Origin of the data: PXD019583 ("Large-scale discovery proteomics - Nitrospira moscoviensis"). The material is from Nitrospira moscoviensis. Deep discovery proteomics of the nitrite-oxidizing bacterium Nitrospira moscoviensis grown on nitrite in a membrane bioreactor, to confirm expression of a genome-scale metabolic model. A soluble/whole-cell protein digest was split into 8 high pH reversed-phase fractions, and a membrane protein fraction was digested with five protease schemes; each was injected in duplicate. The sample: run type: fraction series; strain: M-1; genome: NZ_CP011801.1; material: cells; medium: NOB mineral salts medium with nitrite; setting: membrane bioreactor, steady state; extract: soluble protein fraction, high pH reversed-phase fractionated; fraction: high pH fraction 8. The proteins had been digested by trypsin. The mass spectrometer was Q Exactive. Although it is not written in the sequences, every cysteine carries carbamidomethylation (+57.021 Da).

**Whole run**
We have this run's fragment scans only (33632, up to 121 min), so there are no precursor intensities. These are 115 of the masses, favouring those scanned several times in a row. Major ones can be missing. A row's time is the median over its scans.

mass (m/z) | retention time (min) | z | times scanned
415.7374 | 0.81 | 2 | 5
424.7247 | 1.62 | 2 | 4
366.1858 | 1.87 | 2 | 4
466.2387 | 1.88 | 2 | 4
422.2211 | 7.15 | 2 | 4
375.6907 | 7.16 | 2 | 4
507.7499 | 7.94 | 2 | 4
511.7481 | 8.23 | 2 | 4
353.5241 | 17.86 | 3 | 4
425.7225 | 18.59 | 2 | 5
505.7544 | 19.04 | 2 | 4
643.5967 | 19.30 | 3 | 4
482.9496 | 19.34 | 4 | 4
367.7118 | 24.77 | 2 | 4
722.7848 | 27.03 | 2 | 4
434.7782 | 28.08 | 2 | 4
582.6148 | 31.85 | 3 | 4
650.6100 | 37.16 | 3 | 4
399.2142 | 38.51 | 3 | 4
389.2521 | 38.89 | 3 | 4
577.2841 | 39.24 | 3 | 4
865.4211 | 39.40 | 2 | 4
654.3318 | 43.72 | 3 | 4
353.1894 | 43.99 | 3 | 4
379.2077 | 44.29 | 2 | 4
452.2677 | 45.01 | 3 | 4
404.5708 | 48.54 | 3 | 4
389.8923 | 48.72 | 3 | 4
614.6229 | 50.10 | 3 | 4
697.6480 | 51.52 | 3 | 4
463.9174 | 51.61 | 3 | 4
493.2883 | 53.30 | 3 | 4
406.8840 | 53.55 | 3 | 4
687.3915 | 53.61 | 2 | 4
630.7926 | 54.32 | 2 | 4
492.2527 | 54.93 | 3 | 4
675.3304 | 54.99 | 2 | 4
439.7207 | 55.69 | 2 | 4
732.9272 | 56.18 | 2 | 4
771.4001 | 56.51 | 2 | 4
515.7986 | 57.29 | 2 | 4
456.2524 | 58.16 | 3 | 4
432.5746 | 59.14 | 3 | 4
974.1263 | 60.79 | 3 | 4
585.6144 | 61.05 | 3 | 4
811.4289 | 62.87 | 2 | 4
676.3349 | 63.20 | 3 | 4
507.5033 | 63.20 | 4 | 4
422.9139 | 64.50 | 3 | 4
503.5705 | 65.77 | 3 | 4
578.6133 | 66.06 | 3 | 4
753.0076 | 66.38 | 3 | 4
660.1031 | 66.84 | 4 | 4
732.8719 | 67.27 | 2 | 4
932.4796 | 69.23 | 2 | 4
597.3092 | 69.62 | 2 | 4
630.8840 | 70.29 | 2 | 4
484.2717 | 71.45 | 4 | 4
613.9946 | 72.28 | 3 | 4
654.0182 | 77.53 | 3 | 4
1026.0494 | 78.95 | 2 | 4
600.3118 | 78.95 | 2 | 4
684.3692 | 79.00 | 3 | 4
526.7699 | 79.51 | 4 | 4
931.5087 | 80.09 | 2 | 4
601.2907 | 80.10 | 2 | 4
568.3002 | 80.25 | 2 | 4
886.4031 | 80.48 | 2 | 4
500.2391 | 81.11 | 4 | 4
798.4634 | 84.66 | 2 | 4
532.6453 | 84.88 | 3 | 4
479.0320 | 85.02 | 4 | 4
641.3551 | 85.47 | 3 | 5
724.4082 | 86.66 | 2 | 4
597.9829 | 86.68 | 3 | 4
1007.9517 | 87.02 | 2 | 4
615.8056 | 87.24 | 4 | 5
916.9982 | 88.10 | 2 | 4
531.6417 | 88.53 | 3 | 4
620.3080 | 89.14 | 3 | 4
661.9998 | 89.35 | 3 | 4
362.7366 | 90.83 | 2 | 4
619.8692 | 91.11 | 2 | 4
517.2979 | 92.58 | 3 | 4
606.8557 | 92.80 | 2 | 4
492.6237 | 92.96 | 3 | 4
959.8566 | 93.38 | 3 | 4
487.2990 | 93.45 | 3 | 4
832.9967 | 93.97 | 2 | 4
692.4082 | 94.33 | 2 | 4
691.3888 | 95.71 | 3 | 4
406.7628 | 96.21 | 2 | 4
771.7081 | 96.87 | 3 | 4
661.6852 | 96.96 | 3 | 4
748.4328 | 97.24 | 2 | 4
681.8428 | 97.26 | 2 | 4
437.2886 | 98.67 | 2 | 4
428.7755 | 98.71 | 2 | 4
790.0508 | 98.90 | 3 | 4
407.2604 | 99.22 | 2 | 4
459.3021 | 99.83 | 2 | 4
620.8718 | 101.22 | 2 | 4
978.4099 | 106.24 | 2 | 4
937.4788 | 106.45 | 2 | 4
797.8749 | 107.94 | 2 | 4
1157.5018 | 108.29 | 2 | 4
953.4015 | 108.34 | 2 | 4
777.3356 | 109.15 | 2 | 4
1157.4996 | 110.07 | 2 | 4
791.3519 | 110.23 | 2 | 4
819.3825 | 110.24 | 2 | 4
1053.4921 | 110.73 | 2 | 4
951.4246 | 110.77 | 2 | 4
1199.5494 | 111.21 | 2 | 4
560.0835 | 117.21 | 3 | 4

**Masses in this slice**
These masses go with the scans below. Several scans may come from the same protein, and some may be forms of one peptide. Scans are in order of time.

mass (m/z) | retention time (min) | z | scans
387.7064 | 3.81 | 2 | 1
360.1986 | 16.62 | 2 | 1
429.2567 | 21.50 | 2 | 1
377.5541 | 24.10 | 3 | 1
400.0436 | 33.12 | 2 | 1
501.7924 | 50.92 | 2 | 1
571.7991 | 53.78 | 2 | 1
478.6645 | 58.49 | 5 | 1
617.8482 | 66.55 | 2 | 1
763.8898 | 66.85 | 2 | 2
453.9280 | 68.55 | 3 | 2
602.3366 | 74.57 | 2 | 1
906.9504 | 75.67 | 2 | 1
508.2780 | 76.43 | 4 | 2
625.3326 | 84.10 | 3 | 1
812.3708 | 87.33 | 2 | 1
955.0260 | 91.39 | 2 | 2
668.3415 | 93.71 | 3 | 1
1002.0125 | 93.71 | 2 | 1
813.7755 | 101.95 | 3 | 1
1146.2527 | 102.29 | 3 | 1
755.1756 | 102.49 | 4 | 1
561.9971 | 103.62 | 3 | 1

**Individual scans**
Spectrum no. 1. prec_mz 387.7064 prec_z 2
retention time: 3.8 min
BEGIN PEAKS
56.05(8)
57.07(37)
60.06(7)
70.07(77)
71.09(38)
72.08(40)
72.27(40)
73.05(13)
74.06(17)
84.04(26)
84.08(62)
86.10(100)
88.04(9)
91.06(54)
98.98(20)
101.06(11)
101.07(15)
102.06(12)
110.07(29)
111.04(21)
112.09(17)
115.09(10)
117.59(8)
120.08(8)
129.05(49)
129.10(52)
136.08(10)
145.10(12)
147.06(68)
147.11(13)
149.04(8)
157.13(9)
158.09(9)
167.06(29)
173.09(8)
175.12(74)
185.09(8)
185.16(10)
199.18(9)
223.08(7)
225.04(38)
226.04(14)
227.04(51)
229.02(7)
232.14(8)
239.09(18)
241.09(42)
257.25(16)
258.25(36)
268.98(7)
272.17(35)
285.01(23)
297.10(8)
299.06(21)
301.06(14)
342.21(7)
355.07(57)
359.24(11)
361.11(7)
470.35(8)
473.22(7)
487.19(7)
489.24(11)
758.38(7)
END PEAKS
Proposed peptide: TALQGER (speculative)
Source protein: Co-chaperone protein HscB (Hsc20) (hscB, A0A0K2GIA3), if the peptide is right
Peak annotations: 175.12 -> y1 | 489.24 -> y4 | 173.09 -> b2 | 158.09 -> y1-NH3 | 74.06 -> a1 | 145.10 -> a2 | 84.04 -> imm E-H2O | 86.10 -> imm L/I | 101.07 -> imm Q | 102.06 -> imm E | 112.09 -> imm R-NH3

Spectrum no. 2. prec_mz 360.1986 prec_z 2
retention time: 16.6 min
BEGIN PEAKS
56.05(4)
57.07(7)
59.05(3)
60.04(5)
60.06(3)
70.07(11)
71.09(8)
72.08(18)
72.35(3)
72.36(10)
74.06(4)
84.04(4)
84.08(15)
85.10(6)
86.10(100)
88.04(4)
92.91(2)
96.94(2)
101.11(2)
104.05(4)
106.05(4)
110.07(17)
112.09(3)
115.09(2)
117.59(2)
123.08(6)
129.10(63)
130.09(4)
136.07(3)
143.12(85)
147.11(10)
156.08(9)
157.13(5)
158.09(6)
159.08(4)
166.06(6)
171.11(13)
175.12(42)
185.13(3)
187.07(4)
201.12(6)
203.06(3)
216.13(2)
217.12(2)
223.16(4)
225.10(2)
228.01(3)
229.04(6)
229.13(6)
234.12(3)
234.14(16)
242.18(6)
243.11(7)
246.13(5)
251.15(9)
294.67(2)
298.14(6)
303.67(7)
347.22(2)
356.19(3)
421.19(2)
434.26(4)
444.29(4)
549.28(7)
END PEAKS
Proposed peptide: GLDSLKS (firm)
Source protein: Rubrerythrin (rbr, A0A0K2GJA4)
Peak annotations: 106.05 -> y1 | 234.14 -> y2 | 347.22 -> y3 | 434.26 -> y4 | 549.28 -> y5 | 171.11 -> b2 | 88.04 -> y1-H2O | 216.13 -> y2-H2O | 217.12 -> y2-NH3 | 143.12 -> a2 | 60.04 -> imm S | 84.08 -> imm K-NH3 | 86.10 -> imm L/I | 101.11 -> imm K

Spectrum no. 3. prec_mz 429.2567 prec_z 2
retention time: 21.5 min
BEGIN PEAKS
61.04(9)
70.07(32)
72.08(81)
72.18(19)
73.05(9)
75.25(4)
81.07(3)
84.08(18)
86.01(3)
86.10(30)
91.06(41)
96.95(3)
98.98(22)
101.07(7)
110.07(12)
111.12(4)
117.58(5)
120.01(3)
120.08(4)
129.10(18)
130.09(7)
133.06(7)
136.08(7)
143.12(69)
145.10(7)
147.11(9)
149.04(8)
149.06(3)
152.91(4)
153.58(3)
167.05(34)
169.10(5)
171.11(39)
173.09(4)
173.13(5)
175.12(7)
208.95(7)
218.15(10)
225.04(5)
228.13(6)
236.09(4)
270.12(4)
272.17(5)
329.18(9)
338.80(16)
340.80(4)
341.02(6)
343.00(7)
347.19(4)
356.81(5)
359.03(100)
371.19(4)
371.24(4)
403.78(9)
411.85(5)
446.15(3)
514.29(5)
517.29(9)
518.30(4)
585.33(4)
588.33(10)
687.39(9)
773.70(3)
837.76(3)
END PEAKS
Proposed peptide: AVVAGIEAK (firm)
Source protein: Putative oxidoreductase (NITMOv2_0018, A0A0K2G7A5)
Peak annotations: 147.11 -> y1 | 218.15 -> y2 | 347.19 -> y3 | 517.29 -> y5 | 588.33 -> y6 | 687.39 -> y7 | 171.11 -> b2 | 129.10 -> y1-H2O | 130.09 -> y1-NH3 | 329.18 -> y3-H2O | 143.12 -> a2 | 228.13 -> VAG internal | 371.19 -> AGIE internal | 72.08 -> imm V | 84.08 -> imm K-NH3 | 86.10 -> imm L/I

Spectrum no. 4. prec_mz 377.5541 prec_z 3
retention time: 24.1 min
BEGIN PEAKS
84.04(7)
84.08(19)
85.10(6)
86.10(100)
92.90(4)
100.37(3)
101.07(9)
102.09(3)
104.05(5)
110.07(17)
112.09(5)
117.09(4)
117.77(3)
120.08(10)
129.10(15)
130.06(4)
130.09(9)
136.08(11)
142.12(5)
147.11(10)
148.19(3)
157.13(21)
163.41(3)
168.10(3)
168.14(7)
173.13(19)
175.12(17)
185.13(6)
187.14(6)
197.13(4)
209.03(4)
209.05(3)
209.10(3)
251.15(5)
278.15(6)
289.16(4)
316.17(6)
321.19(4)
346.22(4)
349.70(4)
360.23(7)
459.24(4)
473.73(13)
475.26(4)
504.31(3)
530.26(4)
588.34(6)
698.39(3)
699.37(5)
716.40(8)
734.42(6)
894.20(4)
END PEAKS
Proposed peptide: LTSIQLDGKR (good)
Source protein: Putative Regulatory protein Crp (NITMOv2_0106, A0A0K2GKB0)
Peak annotations: 175.12 -> y1 | 360.23 -> y3 | 475.26 -> y4 | 588.34 -> y5 | 716.40 -> y6 | 698.39 -> y6-H2O | 699.37 -> y6-NH3 | 349.70 -> y6-H2O(2+) | 197.13 -> b2-H2O | 187.14 -> a2 | 84.04 -> imm Q-NH3 | 84.08 -> imm K-NH3 | 86.10 -> imm L/I | 101.07 -> imm Q | 112.09 -> imm R-NH3

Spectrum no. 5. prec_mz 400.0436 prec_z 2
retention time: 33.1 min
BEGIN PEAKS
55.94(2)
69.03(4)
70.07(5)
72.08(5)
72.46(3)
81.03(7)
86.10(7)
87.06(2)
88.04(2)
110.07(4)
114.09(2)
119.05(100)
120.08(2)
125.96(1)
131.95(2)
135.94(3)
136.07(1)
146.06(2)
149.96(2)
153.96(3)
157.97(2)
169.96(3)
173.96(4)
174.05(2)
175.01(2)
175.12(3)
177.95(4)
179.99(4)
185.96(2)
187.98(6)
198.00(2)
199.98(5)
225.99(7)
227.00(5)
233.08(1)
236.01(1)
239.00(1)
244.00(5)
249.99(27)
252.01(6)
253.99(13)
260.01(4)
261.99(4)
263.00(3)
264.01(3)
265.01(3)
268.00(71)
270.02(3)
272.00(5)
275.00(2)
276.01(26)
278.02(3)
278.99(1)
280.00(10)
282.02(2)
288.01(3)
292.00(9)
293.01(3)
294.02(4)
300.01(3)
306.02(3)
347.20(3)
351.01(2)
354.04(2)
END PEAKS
Proposed peptide: unassigned

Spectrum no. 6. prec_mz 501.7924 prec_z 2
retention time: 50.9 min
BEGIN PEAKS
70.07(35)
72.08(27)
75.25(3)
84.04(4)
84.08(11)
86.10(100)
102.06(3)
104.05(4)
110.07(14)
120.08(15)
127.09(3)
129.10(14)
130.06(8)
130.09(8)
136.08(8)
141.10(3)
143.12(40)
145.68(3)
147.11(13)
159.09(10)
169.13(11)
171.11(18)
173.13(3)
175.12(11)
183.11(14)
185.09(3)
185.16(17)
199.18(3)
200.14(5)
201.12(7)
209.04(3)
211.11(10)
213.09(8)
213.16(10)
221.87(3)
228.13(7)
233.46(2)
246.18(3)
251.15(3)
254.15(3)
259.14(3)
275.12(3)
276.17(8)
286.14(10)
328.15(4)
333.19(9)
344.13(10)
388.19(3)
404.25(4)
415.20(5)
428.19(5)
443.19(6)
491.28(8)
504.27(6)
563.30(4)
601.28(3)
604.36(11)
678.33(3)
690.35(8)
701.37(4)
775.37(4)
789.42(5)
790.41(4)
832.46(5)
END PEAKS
Proposed peptide: GLDLISGTVK (firm)
Source protein: Imidazole glycerol phosphate synthase subunit HisH (hisH, A0A0K2G8K5)
Peak annotations: 147.11 -> y1 | 246.18 -> y2 | 404.25 -> y4 | 491.28 -> y5 | 604.36 -> y6 | 832.46 -> y8 | 171.11 -> b2 | 286.14 -> b3 | 129.10 -> y1-H2O | 130.09 -> y1-NH3 | 143.12 -> a2 | 173.13 -> IS-CO internal | 183.11 -> IS-H2O internal | 201.12 -> IS internal | 72.08 -> imm V | 84.08 -> imm K-NH3 | 86.10 -> imm L/I

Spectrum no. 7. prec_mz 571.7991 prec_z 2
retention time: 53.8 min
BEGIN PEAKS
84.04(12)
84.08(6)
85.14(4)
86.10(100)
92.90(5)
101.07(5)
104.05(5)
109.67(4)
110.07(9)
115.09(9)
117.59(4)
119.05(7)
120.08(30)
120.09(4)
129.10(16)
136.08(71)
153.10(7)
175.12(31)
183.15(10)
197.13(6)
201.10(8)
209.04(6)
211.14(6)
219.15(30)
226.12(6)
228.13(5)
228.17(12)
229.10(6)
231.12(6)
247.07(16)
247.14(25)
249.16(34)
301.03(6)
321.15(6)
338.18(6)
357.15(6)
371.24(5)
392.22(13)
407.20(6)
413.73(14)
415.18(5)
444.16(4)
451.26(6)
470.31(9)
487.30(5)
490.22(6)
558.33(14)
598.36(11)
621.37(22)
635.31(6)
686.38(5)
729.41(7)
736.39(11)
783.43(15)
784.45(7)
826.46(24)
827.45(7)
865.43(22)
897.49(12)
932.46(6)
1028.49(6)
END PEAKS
Proposed peptide: MDLPQALAQR (good)
Source protein: Putative Regulatory protein Crp (NITMOv2_0106, A0A0K2GKB0)
Peak annotations: 175.12 -> y1 | 487.30 -> y4 | 558.33 -> y5 | 686.38 -> y6 | 783.43 -> y7 | 392.22 -> y7(2+) | 247.07 -> b2 | 84.04 -> imm Q-NH3 | 86.10 -> imm L/I | 101.07 -> imm Q | 104.05 -> imm M

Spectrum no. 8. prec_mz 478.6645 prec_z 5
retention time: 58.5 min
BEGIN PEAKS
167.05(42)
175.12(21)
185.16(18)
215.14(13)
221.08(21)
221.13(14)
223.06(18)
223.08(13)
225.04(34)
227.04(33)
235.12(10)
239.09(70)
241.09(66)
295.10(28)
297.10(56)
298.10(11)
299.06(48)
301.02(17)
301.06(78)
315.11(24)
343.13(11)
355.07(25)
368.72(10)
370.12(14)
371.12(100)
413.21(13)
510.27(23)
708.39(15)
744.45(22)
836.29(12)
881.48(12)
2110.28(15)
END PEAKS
Proposed peptide: ATLSHLLHYKPITLQYPHEK (tentative)
Source protein: NADH-quinone oxidoreductase subunit I (nuoI, A0A0K2G8Q5), if the peptide is right
Peak annotations: 413.21 -> y3 | 510.27 -> b5 | 368.72 -> b7(2+)

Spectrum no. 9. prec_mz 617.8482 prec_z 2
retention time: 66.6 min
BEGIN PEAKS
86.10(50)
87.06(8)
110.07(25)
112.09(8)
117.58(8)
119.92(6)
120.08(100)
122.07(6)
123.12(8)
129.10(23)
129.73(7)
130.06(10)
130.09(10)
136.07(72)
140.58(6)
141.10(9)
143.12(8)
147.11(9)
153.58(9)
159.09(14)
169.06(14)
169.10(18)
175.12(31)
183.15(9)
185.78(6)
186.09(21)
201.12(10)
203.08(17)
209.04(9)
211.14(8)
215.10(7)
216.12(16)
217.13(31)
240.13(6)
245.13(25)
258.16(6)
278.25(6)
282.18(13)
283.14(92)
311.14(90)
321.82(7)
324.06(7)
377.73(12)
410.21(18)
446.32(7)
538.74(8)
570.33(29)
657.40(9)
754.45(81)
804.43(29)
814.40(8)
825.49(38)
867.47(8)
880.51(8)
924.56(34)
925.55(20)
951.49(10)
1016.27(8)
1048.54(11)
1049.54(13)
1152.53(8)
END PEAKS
Proposed peptide: FYVAPALLGGAR (good)
Source protein: Riboflavin biosynthesis protein RibD (ribD, A0A0K2GFG4)
Peak annotations: 175.12 -> y1 | 657.40 -> y7 | 754.45 -> y8 | 377.73 -> y8(2+) | 825.49 -> y9 | 924.56 -> y10 | 311.14 -> b2 | 410.21 -> b3 | 283.14 -> a2 | 141.10 -> AP-CO internal | 169.10 -> AP internal | 186.09 -> GGA internal | 240.13 -> APA internal | 282.18 -> PAL internal | 86.10 -> imm L/I | 112.09 -> imm R-NH3 | 120.08 -> imm F | 136.07 -> imm Y

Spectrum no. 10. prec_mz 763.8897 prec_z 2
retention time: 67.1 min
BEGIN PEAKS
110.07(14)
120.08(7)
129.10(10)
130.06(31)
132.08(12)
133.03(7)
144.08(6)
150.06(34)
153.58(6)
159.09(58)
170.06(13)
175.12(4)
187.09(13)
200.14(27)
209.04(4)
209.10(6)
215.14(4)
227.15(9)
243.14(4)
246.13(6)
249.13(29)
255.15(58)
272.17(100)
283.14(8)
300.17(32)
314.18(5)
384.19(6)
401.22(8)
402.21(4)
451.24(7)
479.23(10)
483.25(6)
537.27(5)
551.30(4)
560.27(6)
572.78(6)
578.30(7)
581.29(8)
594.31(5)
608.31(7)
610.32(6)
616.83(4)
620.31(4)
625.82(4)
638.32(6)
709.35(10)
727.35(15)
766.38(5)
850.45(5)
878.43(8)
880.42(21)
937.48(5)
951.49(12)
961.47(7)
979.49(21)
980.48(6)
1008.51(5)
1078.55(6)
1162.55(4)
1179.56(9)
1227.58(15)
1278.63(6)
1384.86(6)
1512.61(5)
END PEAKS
Proposed peptide: WLTGQTIHAGGGVVM (firm)
Source protein: Putative oxidoreductase (NITMOv2_0018, A0A0K2G7A5)
Peak annotations: 150.06 -> y1 | 249.13 -> y2 | 727.35 -> y8 | 300.17 -> b2 | 401.22 -> b3 | 937.48 -> b8 | 1008.51 -> b9 | 1162.55 -> b12-NH3 | 581.29 -> b12-H2O(2+) | 272.17 -> a2 | 110.07 -> imm H | 159.09 -> imm W

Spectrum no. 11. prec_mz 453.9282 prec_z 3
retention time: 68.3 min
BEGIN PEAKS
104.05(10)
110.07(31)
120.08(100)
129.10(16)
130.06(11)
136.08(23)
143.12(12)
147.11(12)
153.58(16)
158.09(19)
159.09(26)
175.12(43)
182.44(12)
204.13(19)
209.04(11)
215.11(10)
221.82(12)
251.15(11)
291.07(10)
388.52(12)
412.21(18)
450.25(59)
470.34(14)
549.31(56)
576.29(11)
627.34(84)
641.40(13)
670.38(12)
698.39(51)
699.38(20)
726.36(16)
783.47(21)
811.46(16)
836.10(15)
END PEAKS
Proposed peptide: RLIEDAIVAFGR (good)
Source protein: Putative oxidoreductase (NITMOv2_0018, A0A0K2G7A5)
Peak annotations: 175.12 -> y1 | 450.25 -> y4 | 549.31 -> y5 | 627.34 -> b5 | 698.39 -> b6 | 811.46 -> b7 | 158.09 -> y1-NH3 | 215.11 -> y2-NH3 | 783.47 -> a7 | 120.08 -> imm F

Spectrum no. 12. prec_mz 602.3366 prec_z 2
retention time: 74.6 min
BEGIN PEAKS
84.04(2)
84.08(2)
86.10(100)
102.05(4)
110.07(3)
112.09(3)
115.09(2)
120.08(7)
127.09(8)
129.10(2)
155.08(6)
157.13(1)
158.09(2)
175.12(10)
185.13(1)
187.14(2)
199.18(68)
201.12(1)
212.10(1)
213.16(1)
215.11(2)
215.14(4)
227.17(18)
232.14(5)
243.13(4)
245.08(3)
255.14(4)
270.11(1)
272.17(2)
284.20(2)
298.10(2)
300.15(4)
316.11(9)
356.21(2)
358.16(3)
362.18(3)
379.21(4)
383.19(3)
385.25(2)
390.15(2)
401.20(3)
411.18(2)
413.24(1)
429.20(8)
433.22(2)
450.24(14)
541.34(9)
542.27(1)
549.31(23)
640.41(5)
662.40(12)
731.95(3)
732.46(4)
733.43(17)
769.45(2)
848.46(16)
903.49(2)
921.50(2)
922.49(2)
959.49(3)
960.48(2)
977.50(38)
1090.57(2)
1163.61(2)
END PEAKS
Against scan 11, the neutral mass is about 156.10 Da lighter. The peaks in common include that scan's y1, y4 and y5. Moved by the same mass: that scan's b6 to 542.27 (b5 here).
Proposed peptide: LIEDAIVAFGR (firm)
Source protein: Putative oxidoreductase (NITMOv2_0018, A0A0K2G7A5)
Peak annotations: 175.12 -> y1 | 232.14 -> y2 | 379.21 -> y3 | 450.24 -> y4 | 549.31 -> y5 | 662.40 -> y6 | 733.43 -> y7 | 848.46 -> y8 | 977.50 -> y9 | 227.17 -> b2 | 356.21 -> b3 | 542.27 -> b5 | 158.09 -> y1-NH3 | 215.11 -> y2-NH3 | 362.18 -> y3-NH3 | 433.22 -> y4-NH3 | 959.49 -> y9-H2O | 960.48 -> y9-NH3 | 199.18 -> a2 | 157.13 -> AI-CO internal | 185.13 -> AI internal | 213.16 -> IV internal | 215.14 -> IE-CO internal | 243.13 -> IE internal | 245.08 -> ED internal | 284.20 -> AIV internal | 298.10 -> EDA-H2O internal | 300.15 -> DAI internal | 316.11 -> EDA internal | 358.16 -> IED internal | 429.20 -> IEDA internal | 84.04 -> imm E-H2O | 86.10 -> imm L/I | 102.05 -> imm E | 112.09 -> imm R-NH3 | 120.08 -> imm F
Likely interfering peptide: GPADIRPITIEVGVLPR (3+), giving 155.08 -> b2 | 272.17 -> y2 | 385.25 -> y3 | 541.34 -> y5 | 640.41 -> y6 | 769.45 -> y7

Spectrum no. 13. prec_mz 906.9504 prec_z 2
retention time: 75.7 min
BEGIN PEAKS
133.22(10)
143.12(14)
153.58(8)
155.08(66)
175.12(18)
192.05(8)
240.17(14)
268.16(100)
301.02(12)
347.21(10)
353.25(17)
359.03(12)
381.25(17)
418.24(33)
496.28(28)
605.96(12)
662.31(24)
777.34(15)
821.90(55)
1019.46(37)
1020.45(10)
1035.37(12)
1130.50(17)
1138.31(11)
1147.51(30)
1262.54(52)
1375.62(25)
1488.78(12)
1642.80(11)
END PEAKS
Proposed peptide: AVPGLIDQLEDEDATAR (firm)
Source protein: HEAT repeat domain-containing protein (NITMOv2_1090, A0A0K2G975)
Peak annotations: 175.12 -> y1 | 347.21 -> y3 | 418.24 -> y4 | 662.31 -> y6 | 777.34 -> y7 | 1019.46 -> y9 | 1147.51 -> y10 | 1262.54 -> y11 | 1375.62 -> y12 | 1642.80 -> y15 | 821.90 -> y15(2+) | 268.16 -> b3 | 1130.50 -> y10-NH3 | 143.12 -> a2 | 240.17 -> a3 | 155.08 -> PG internal | 381.25 -> PGLI internal | 496.28 -> PGLID internal

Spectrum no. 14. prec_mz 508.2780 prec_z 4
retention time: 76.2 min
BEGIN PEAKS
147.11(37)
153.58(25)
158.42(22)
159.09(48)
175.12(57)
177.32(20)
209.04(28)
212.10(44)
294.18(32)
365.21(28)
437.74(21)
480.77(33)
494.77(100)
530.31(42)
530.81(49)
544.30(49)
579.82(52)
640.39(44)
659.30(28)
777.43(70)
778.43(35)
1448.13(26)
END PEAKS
Proposed peptide: RLELQHPNVAFFNVAFK (firm)
Source protein: NADH-quinone oxidoreductase subunit I (nuoI, A0A0K2G8Q5)
Peak annotations: 147.11 -> y1 | 294.18 -> y2 | 365.21 -> y3 | 777.43 -> b6 | 437.74 -> b7(2+) | 494.77 -> b8(2+) | 544.30 -> b9(2+) | 579.82 -> b10(2+) | 212.10 -> PN internal

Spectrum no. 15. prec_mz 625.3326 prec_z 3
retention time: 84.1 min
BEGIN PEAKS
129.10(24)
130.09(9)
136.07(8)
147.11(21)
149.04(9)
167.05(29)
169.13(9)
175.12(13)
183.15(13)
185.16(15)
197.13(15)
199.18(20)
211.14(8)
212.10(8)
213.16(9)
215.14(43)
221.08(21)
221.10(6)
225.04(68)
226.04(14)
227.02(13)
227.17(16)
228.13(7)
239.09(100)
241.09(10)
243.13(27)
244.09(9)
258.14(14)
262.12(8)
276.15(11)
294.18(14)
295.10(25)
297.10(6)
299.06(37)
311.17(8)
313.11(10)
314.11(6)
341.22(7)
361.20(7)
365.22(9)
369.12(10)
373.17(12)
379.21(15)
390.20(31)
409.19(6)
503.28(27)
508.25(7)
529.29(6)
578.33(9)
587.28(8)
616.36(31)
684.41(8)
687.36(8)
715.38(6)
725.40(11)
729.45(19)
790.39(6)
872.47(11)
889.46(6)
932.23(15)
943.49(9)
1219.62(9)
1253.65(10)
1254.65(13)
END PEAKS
Against scan 14, the neutral mass is about 156.11 Da lighter. The peaks in common include scan 14's y1, y2 and y3.
Proposed peptide: LELQHPNVAFFNVAFK (firm)
Source protein: NADH-quinone oxidoreductase subunit I (nuoI, A0A0K2G8Q5)
Peak annotations: 147.11 -> y1 | 294.18 -> y2 | 365.22 -> y3 | 578.33 -> y5 | 725.40 -> y6 | 872.47 -> y7 | 943.49 -> y8 | 1253.65 -> y11 | 243.13 -> b2 | 311.17 -> b5(2+) | 129.10 -> y1-H2O | 130.09 -> y1-NH3 | 687.36 -> y12-NH3(2+) | 215.14 -> a2 | 1254.65 -> y11 13C

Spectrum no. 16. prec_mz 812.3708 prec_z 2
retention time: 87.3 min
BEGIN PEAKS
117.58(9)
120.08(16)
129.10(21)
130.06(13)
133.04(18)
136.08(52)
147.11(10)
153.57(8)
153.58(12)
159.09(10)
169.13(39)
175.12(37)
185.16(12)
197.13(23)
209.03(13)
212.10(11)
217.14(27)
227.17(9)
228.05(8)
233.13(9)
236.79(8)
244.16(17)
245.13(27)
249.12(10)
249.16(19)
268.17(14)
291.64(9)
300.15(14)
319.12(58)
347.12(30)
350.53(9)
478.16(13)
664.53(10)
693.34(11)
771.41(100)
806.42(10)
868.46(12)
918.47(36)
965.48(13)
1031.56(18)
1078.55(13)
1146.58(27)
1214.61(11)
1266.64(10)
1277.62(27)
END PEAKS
Proposed peptide: CWMDLFPASNAGVR (good)
Source protein: Uncharacterized protein (NITMOv2_0729, A0A0K2G8A3)
Peak annotations: 175.12 -> y1 | 771.41 -> y8 | 918.47 -> y9 | 1031.56 -> y10 | 1146.58 -> y11 | 1277.62 -> y12 | 347.12 -> b2 | 478.16 -> b3 | 133.04 -> a1 | 319.12 -> a2 | 120.08 -> imm F | 159.09 -> imm W

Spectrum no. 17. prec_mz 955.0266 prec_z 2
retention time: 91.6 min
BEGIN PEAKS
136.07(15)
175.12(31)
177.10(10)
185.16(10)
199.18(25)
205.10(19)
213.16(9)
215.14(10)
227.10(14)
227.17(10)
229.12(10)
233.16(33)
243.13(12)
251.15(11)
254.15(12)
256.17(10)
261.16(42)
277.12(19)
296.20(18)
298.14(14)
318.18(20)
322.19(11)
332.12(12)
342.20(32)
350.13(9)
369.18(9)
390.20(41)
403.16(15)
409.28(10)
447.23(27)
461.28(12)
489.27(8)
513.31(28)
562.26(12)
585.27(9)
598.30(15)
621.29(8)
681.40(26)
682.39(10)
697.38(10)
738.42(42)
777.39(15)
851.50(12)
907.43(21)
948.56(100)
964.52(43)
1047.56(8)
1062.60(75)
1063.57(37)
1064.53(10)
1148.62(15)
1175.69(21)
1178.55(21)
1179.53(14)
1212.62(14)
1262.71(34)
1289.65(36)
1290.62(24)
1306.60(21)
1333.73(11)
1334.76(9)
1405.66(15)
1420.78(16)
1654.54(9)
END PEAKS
Proposed peptide: LIDFSASINPLGPAPGALR (firm)
Source protein: threonine-phosphate decarboxylase (cobD, A0A0K2GBD4)
Peak annotations: 175.12 -> y1 | 513.31 -> y5 | 681.40 -> y7 | 738.42 -> y8 | 851.50 -> y9 | 948.56 -> y10 | 1062.60 -> y11 | 1175.69 -> y12 | 1262.71 -> y13 | 1420.78 -> y15 | 227.17 -> b2 | 342.20 -> b3 | 489.27 -> b4 | 199.18 -> a2 | 461.28 -> a4 | 332.12 -> DFS-H2O internal | 350.13 -> DFS internal

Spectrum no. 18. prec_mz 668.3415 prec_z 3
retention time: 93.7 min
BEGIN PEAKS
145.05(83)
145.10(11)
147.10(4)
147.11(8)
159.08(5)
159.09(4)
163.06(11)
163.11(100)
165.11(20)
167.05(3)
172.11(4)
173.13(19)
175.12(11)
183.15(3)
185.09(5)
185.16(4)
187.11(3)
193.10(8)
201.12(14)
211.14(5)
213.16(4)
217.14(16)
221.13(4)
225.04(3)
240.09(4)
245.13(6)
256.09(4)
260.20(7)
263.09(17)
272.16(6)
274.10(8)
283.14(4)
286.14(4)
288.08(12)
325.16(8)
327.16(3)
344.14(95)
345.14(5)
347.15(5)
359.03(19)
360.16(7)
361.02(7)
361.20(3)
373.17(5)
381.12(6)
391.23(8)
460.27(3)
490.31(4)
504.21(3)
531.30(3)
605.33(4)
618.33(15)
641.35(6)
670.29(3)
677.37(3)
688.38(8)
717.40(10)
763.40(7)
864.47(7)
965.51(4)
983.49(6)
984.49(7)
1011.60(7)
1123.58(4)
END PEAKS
Proposed peptide: SLAAATTTYGTTFVSAVWR (good)
Source protein: Imidazole glycerol phosphate synthase subunit HisH (hisH, A0A0K2G8K5)
Peak annotations: 175.12 -> y1 | 361.20 -> y2 | 460.27 -> y3 | 531.30 -> y4 | 618.33 -> y5 | 717.40 -> y6 | 864.47 -> y7 | 965.51 -> y8 | 1123.58 -> y10 | 201.12 -> b2 | 272.16 -> b3 | 173.13 -> a2 | 159.09 -> imm W
Likely interfering peptide: MLDASSTFYGYSADVMLK (3+), giving 147.11 -> y1 | 245.13 -> b2 | 260.20 -> y2 | 360.16 -> b3 | 391.23 -> y3 | 490.31 -> y4 | 605.33 -> y5 | 763.40 -> y7

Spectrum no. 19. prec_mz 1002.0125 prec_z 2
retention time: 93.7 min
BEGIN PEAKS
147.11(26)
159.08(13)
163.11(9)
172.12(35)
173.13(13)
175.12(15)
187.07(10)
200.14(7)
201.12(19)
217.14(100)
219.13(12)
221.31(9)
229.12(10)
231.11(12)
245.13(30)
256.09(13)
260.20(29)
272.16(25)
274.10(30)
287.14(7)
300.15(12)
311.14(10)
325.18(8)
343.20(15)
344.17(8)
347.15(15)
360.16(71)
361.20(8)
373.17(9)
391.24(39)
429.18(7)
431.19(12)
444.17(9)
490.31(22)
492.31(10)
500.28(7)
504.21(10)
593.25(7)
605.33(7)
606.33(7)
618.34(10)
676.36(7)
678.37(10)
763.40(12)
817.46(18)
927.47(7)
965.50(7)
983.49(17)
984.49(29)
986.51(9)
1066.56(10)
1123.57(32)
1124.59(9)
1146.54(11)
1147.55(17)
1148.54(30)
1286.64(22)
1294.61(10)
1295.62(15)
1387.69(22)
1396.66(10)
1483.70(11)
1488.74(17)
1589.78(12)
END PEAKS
Same neutral mass as scan 18, in a different charge state and at about the same time. The peaks in common include scan 18's b2, b3, y1, y2, y5, y8 and y10.
Proposed peptide: SLAAATTTYGTTFVSAVWR (firm)
Source protein: Imidazole glycerol phosphate synthase subunit HisH (hisH, A0A0K2G8K5)
Peak annotations: 175.12 -> y1 | 361.20 -> y2 | 618.34 -> y5 | 965.50 -> y8 | 1066.56 -> y9 | 1123.57 -> y10 | 1387.69 -> y12 | 1488.74 -> y13 | 1589.78 -> y14 | 201.12 -> b2 | 272.16 -> b3 | 343.20 -> b4 | 1286.64 -> b13 | 344.17 -> y2-NH3 | 325.18 -> b4-H2O | 173.13 -> a2

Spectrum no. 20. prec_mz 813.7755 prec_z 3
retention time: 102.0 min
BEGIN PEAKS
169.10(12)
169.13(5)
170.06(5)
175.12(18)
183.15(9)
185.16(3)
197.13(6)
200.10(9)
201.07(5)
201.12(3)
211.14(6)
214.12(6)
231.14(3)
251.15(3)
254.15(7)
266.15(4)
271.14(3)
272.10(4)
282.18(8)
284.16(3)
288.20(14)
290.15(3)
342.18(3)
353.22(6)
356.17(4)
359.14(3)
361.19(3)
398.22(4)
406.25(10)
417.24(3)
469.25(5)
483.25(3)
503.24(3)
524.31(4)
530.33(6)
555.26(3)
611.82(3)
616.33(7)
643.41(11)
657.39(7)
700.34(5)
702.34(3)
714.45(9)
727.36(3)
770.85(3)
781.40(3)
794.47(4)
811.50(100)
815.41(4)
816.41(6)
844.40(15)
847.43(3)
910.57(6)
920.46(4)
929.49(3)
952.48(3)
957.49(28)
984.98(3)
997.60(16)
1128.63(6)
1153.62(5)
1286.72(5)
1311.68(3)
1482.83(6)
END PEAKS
Proposed peptide: AAAQFAFHIPVSAMSVPALLELR (firm)
Source protein: HEAT repeat domain-containing protein (NITMOv2_1090, A0A0K2G975)
Peak annotations: 175.12 -> y1 | 288.20 -> y2 | 417.24 -> y3 | 530.33 -> y4 | 643.41 -> y5 | 714.45 -> y6 | 811.50 -> y7 | 406.25 -> y7(2+) | 910.57 -> y8 | 997.60 -> y9 | 1128.63 -> y10 | 1286.72 -> y12 | 1482.83 -> y14 | 214.12 -> b3 | 342.18 -> b4 | 844.40 -> b8 | 957.49 -> b9 | 1153.62 -> b11 | 1311.68 -> b13 | 794.47 -> y7-NH3 | 611.82 -> b12-H2O(2+) | 929.49 -> a9 | 169.10 -> PA internal | 169.13 -> PV-CO internal | 183.15 -> IP-CO internal | 197.13 -> PV internal | 200.10 -> AQ internal | 211.14 -> IP internal | 251.15 -> HI internal | 266.15 -> PVS-H2O internal | 271.14 -> AAQ internal | 282.18 -> PAL internal | 284.16 -> PVS internal | 356.17 -> AFH internal | 398.22 -> FHI internal | 469.25 -> AFHI internal | 524.31 -> PALLE internal

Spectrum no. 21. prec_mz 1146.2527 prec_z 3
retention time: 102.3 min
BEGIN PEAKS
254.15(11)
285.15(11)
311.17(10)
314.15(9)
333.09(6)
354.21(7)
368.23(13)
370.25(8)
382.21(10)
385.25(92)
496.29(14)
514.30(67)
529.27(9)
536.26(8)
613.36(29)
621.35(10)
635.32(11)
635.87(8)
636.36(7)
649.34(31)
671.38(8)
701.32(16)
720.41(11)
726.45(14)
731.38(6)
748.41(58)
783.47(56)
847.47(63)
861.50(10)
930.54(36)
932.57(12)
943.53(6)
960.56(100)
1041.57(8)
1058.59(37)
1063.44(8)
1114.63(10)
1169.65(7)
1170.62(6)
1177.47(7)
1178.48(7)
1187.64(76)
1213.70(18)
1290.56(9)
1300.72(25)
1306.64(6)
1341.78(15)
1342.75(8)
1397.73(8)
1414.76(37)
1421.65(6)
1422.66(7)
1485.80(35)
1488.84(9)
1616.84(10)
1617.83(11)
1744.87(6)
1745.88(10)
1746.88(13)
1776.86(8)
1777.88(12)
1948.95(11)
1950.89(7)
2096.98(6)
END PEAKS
Proposed peptide: VIGNAGHVVLPGVGAFGDCMANIEQFGLVEPIR (firm)
Source protein: Imidazole glycerol phosphate synthase subunit HisH (hisH, A0A0K2G8K5)
Peak annotations: 385.25 -> y3 | 514.30 -> y4 | 613.36 -> y5 | 726.45 -> y6 | 783.47 -> y7 | 930.54 -> y8 | 1058.59 -> y9 | 1187.64 -> y10 | 1300.72 -> y11 | 1414.76 -> y12 | 1485.80 -> y13 | 1616.84 -> y14 | 1776.86 -> y15 | 649.34 -> b7 | 748.41 -> b8 | 847.47 -> b9 | 960.56 -> b10 | 1114.63 -> b12 | 1213.70 -> b13 | 635.87 -> b14(2+) | 671.38 -> b15(2+) | 1488.84 -> b16 | 368.23 -> y3-NH3 | 496.29 -> y4-H2O | 1041.57 -> y9-NH3 | 1170.62 -> y10-NH3 | 1397.73 -> y12-NH3 | 731.38 -> b8-NH3 | 943.53 -> b10-NH3 | 621.35 -> a7 | 720.41 -> a8 | 254.15 -> PGV internal | 285.15 -> IGN internal | 311.17 -> PGVG internal | 333.09 -> GDC internal | 382.21 -> PGVGA internal | 529.27 -> PGVGAF internal

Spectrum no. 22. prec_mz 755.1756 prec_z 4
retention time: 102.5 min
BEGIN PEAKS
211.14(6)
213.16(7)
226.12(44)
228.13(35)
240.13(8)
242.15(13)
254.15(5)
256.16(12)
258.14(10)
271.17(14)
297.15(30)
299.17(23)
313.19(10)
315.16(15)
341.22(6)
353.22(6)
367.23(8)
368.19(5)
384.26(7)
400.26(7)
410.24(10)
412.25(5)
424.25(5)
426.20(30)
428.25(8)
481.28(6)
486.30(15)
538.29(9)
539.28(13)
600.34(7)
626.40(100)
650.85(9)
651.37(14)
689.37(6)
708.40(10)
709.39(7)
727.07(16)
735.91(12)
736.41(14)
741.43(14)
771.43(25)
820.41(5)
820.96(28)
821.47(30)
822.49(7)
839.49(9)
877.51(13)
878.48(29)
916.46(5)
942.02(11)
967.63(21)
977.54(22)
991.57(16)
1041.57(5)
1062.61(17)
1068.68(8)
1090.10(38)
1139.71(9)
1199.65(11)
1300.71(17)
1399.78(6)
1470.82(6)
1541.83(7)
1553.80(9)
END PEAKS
Proposed peptide: AVGALGSIGIPQAEIVAAVTHALHDPAAIVR (firm)
Source protein: HEAT repeat domain-containing protein (NITMOv2_1090, A0A0K2G975)
Peak annotations: 626.40 -> y6 | 741.43 -> y7 | 878.48 -> y8 | 991.57 -> y9 | 1062.61 -> y10 | 1199.65 -> y11 | 600.34 -> y11(2+) | 1300.71 -> y12 | 650.85 -> y12(2+) | 1399.78 -> y13 | 1470.82 -> y14 | 735.91 -> y14(2+) | 1541.83 -> y15 | 771.43 -> y15(2+) | 820.96 -> y16(2+) | 877.51 -> y17(2+) | 942.02 -> y18(2+) | 977.54 -> y19(2+) | 1041.57 -> y20(2+) | 1090.10 -> y21(2+) | 727.07 -> y21(3+) | 821.47 -> y24(3+) | 228.13 -> b3 | 299.17 -> b4 | 412.25 -> b5 | 839.49 -> b10 | 538.29 -> b7-H2O | 651.37 -> b8-H2O | 708.40 -> b9-H2O | 271.17 -> a4 | 384.26 -> a5 | 211.14 -> IP internal | 213.16 -> IV internal | 226.12 -> PQ internal | 240.13 -> PAA internal | 242.15 -> GAL internal | 256.16 -> AAI internal | 258.14 -> LGS internal | 297.15 -> PQA internal | 315.16 -> GSIG internal | 341.22 -> VGAL internal | 353.22 -> PAAI internal | 410.24 -> IPQA internal | 426.20 -> PQAE internal | 539.28 -> PQAEI internal | 736.41 -> y14(2+) 13C

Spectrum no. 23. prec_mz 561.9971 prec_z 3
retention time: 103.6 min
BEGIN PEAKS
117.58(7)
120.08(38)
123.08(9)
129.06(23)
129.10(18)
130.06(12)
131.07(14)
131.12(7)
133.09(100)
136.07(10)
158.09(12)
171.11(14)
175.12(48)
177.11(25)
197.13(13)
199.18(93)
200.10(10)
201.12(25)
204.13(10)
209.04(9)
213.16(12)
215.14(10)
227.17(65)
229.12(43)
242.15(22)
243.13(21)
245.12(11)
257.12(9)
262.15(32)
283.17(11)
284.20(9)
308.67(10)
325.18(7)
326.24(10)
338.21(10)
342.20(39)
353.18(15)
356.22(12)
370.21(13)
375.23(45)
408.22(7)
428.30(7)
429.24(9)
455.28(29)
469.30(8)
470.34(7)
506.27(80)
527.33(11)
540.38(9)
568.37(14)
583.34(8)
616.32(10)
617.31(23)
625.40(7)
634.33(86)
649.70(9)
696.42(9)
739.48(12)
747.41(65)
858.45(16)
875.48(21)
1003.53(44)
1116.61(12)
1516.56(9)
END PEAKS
Proposed peptide: LLVELLGAQLQMLSR (firm)
Source protein: Putative Regulatory protein Crp (NITMOv2_0106, A0A0K2GKB0)
Peak annotations: 175.12 -> y1 | 262.15 -> y2 | 375.23 -> y3 | 506.27 -> y4 | 634.33 -> y5 | 747.41 -> y6 | 875.48 -> y7 | 1003.53 -> y9 | 1116.61 -> y10 | 227.17 -> b2 | 326.24 -> b3 | 455.28 -> b4 | 568.37 -> b5 | 158.09 -> y1-NH3 | 245.12 -> y2-NH3 | 616.32 -> y5-H2O | 617.31 -> y5-NH3 | 308.67 -> y5-H2O(2+) | 858.45 -> y7-NH3 | 429.24 -> y7-H2O(2+) | 199.18 -> a2 | 129.06 -> GA internal | 171.11 -> LG internal | 200.10 -> AQ internal | 201.12 -> LS internal | 213.16 -> LV internal | 215.14 -> EL-CO internal | 229.12 -> VE internal | 242.15 -> QL internal | 243.13 -> EL internal | 257.12 -> GAQ internal | 284.20 -> LLG internal | 338.21 -> ELL-H2O internal | 342.20 -> LVE internal | 356.22 -> ELL internal | 370.21 -> QLQ internal

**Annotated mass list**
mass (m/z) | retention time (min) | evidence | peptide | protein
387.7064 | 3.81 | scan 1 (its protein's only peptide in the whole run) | TALQGER (only a guess) | hscB, if the peptide is right (rests on one peptide)
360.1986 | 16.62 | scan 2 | GLDSLKS | rbr
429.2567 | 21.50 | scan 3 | AVVAGIEAK | Putative oxidoreductase (A0A0K2G7A5)
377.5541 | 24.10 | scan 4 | LTSIQLDGKR | Putative Regulatory protein Crp (A0A0K2GKB0)
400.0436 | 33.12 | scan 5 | unknown | -
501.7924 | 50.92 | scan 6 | GLDLISGTVK | hisH
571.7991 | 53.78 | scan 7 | MDLPQALAQR | Putative Regulatory protein Crp (A0A0K2GKB0)
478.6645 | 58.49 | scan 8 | ATLSHLLHYKPITLQYPHEK (uncertain) | nuoI, if the peptide is right
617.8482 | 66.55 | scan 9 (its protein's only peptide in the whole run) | FYVAPALLGGAR | ribD (rests on one peptide)
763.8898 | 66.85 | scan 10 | WLTGQTIHAGGGVVM | Putative oxidoreductase (A0A0K2G7A5)
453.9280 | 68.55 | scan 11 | RLIEDAIVAFGR | Putative oxidoreductase (A0A0K2G7A5)
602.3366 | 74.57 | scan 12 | LIEDAIVAFGR | Putative oxidoreductase (A0A0K2G7A5)
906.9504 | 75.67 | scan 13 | AVPGLIDQLEDEDATAR | HEAT repeat domain-containing protein (A0A0K2G975)
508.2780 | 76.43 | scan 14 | RLELQHPNVAFFNVAFK | nuoI
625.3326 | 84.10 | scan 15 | LELQHPNVAFFNVAFK | nuoI
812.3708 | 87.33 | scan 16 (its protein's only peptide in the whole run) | CWMDLFPASNAGVR | Uncharacterized protein (A0A0K2G8A3) (rests on one peptide)
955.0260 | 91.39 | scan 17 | LIDFSASINPLGPAPGALR | cobD
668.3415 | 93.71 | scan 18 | SLAAATTTYGTTFVSAVWR | hisH
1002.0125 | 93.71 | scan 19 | SLAAATTTYGTTFVSAVWR | hisH
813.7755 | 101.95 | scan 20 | AAAQFAFHIPVSAMSVPALLELR | HEAT repeat domain-containing protein (A0A0K2G975)
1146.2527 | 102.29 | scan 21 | VIGNAGHVVLPGVGAFGDCMANIEQFGLVEPIR | hisH
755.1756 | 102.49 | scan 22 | AVGALGSIGIPQAEIVAAVTHALHDPAAIVR | HEAT repeat domain-containing protein (A0A0K2G975)
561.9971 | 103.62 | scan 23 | LLVELLGAQLQMLSR | Putative Regulatory protein Crp (A0A0K2GKB0)

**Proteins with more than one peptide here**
- Scans 3, 10, 11 and 12: 4 peptides of Putative oxidoreductase (NITMOv2_0018, A0A0K2G7A5). These scans cover residues 46-54, 73-84 and 229-243 of its 243 residues.
- Scans 4, 7 and 23: 3 peptides of Putative Regulatory protein Crp (NITMOv2_0106, A0A0K2GKB0). These scans cover residues 1-10, 51-60 and 117-131 of its 222 residues.
- Scans 6, 18, 19 and 21: 3 peptides of Imidazole glycerol phosphate synthase subunit HisH (hisH, A0A0K2G8K5). These scans cover residues 34-66, 97-106 and 156-174 of its 202 residues.
- Scans 13, 20 and 22: 3 peptides of HEAT repeat domain-containing protein (NITMOv2_1090, A0A0K2G975). These scans cover residues 32-48, 152-182 and 185-207 of its 340 residues.
- Scans 14 and 15: 2 peptides of NADH-quinone oxidoreductase subunit I (nuoI, A0A0K2G8Q5). These scans cover residues 159-175 of its 182 residues. Scan 8 may belong here too.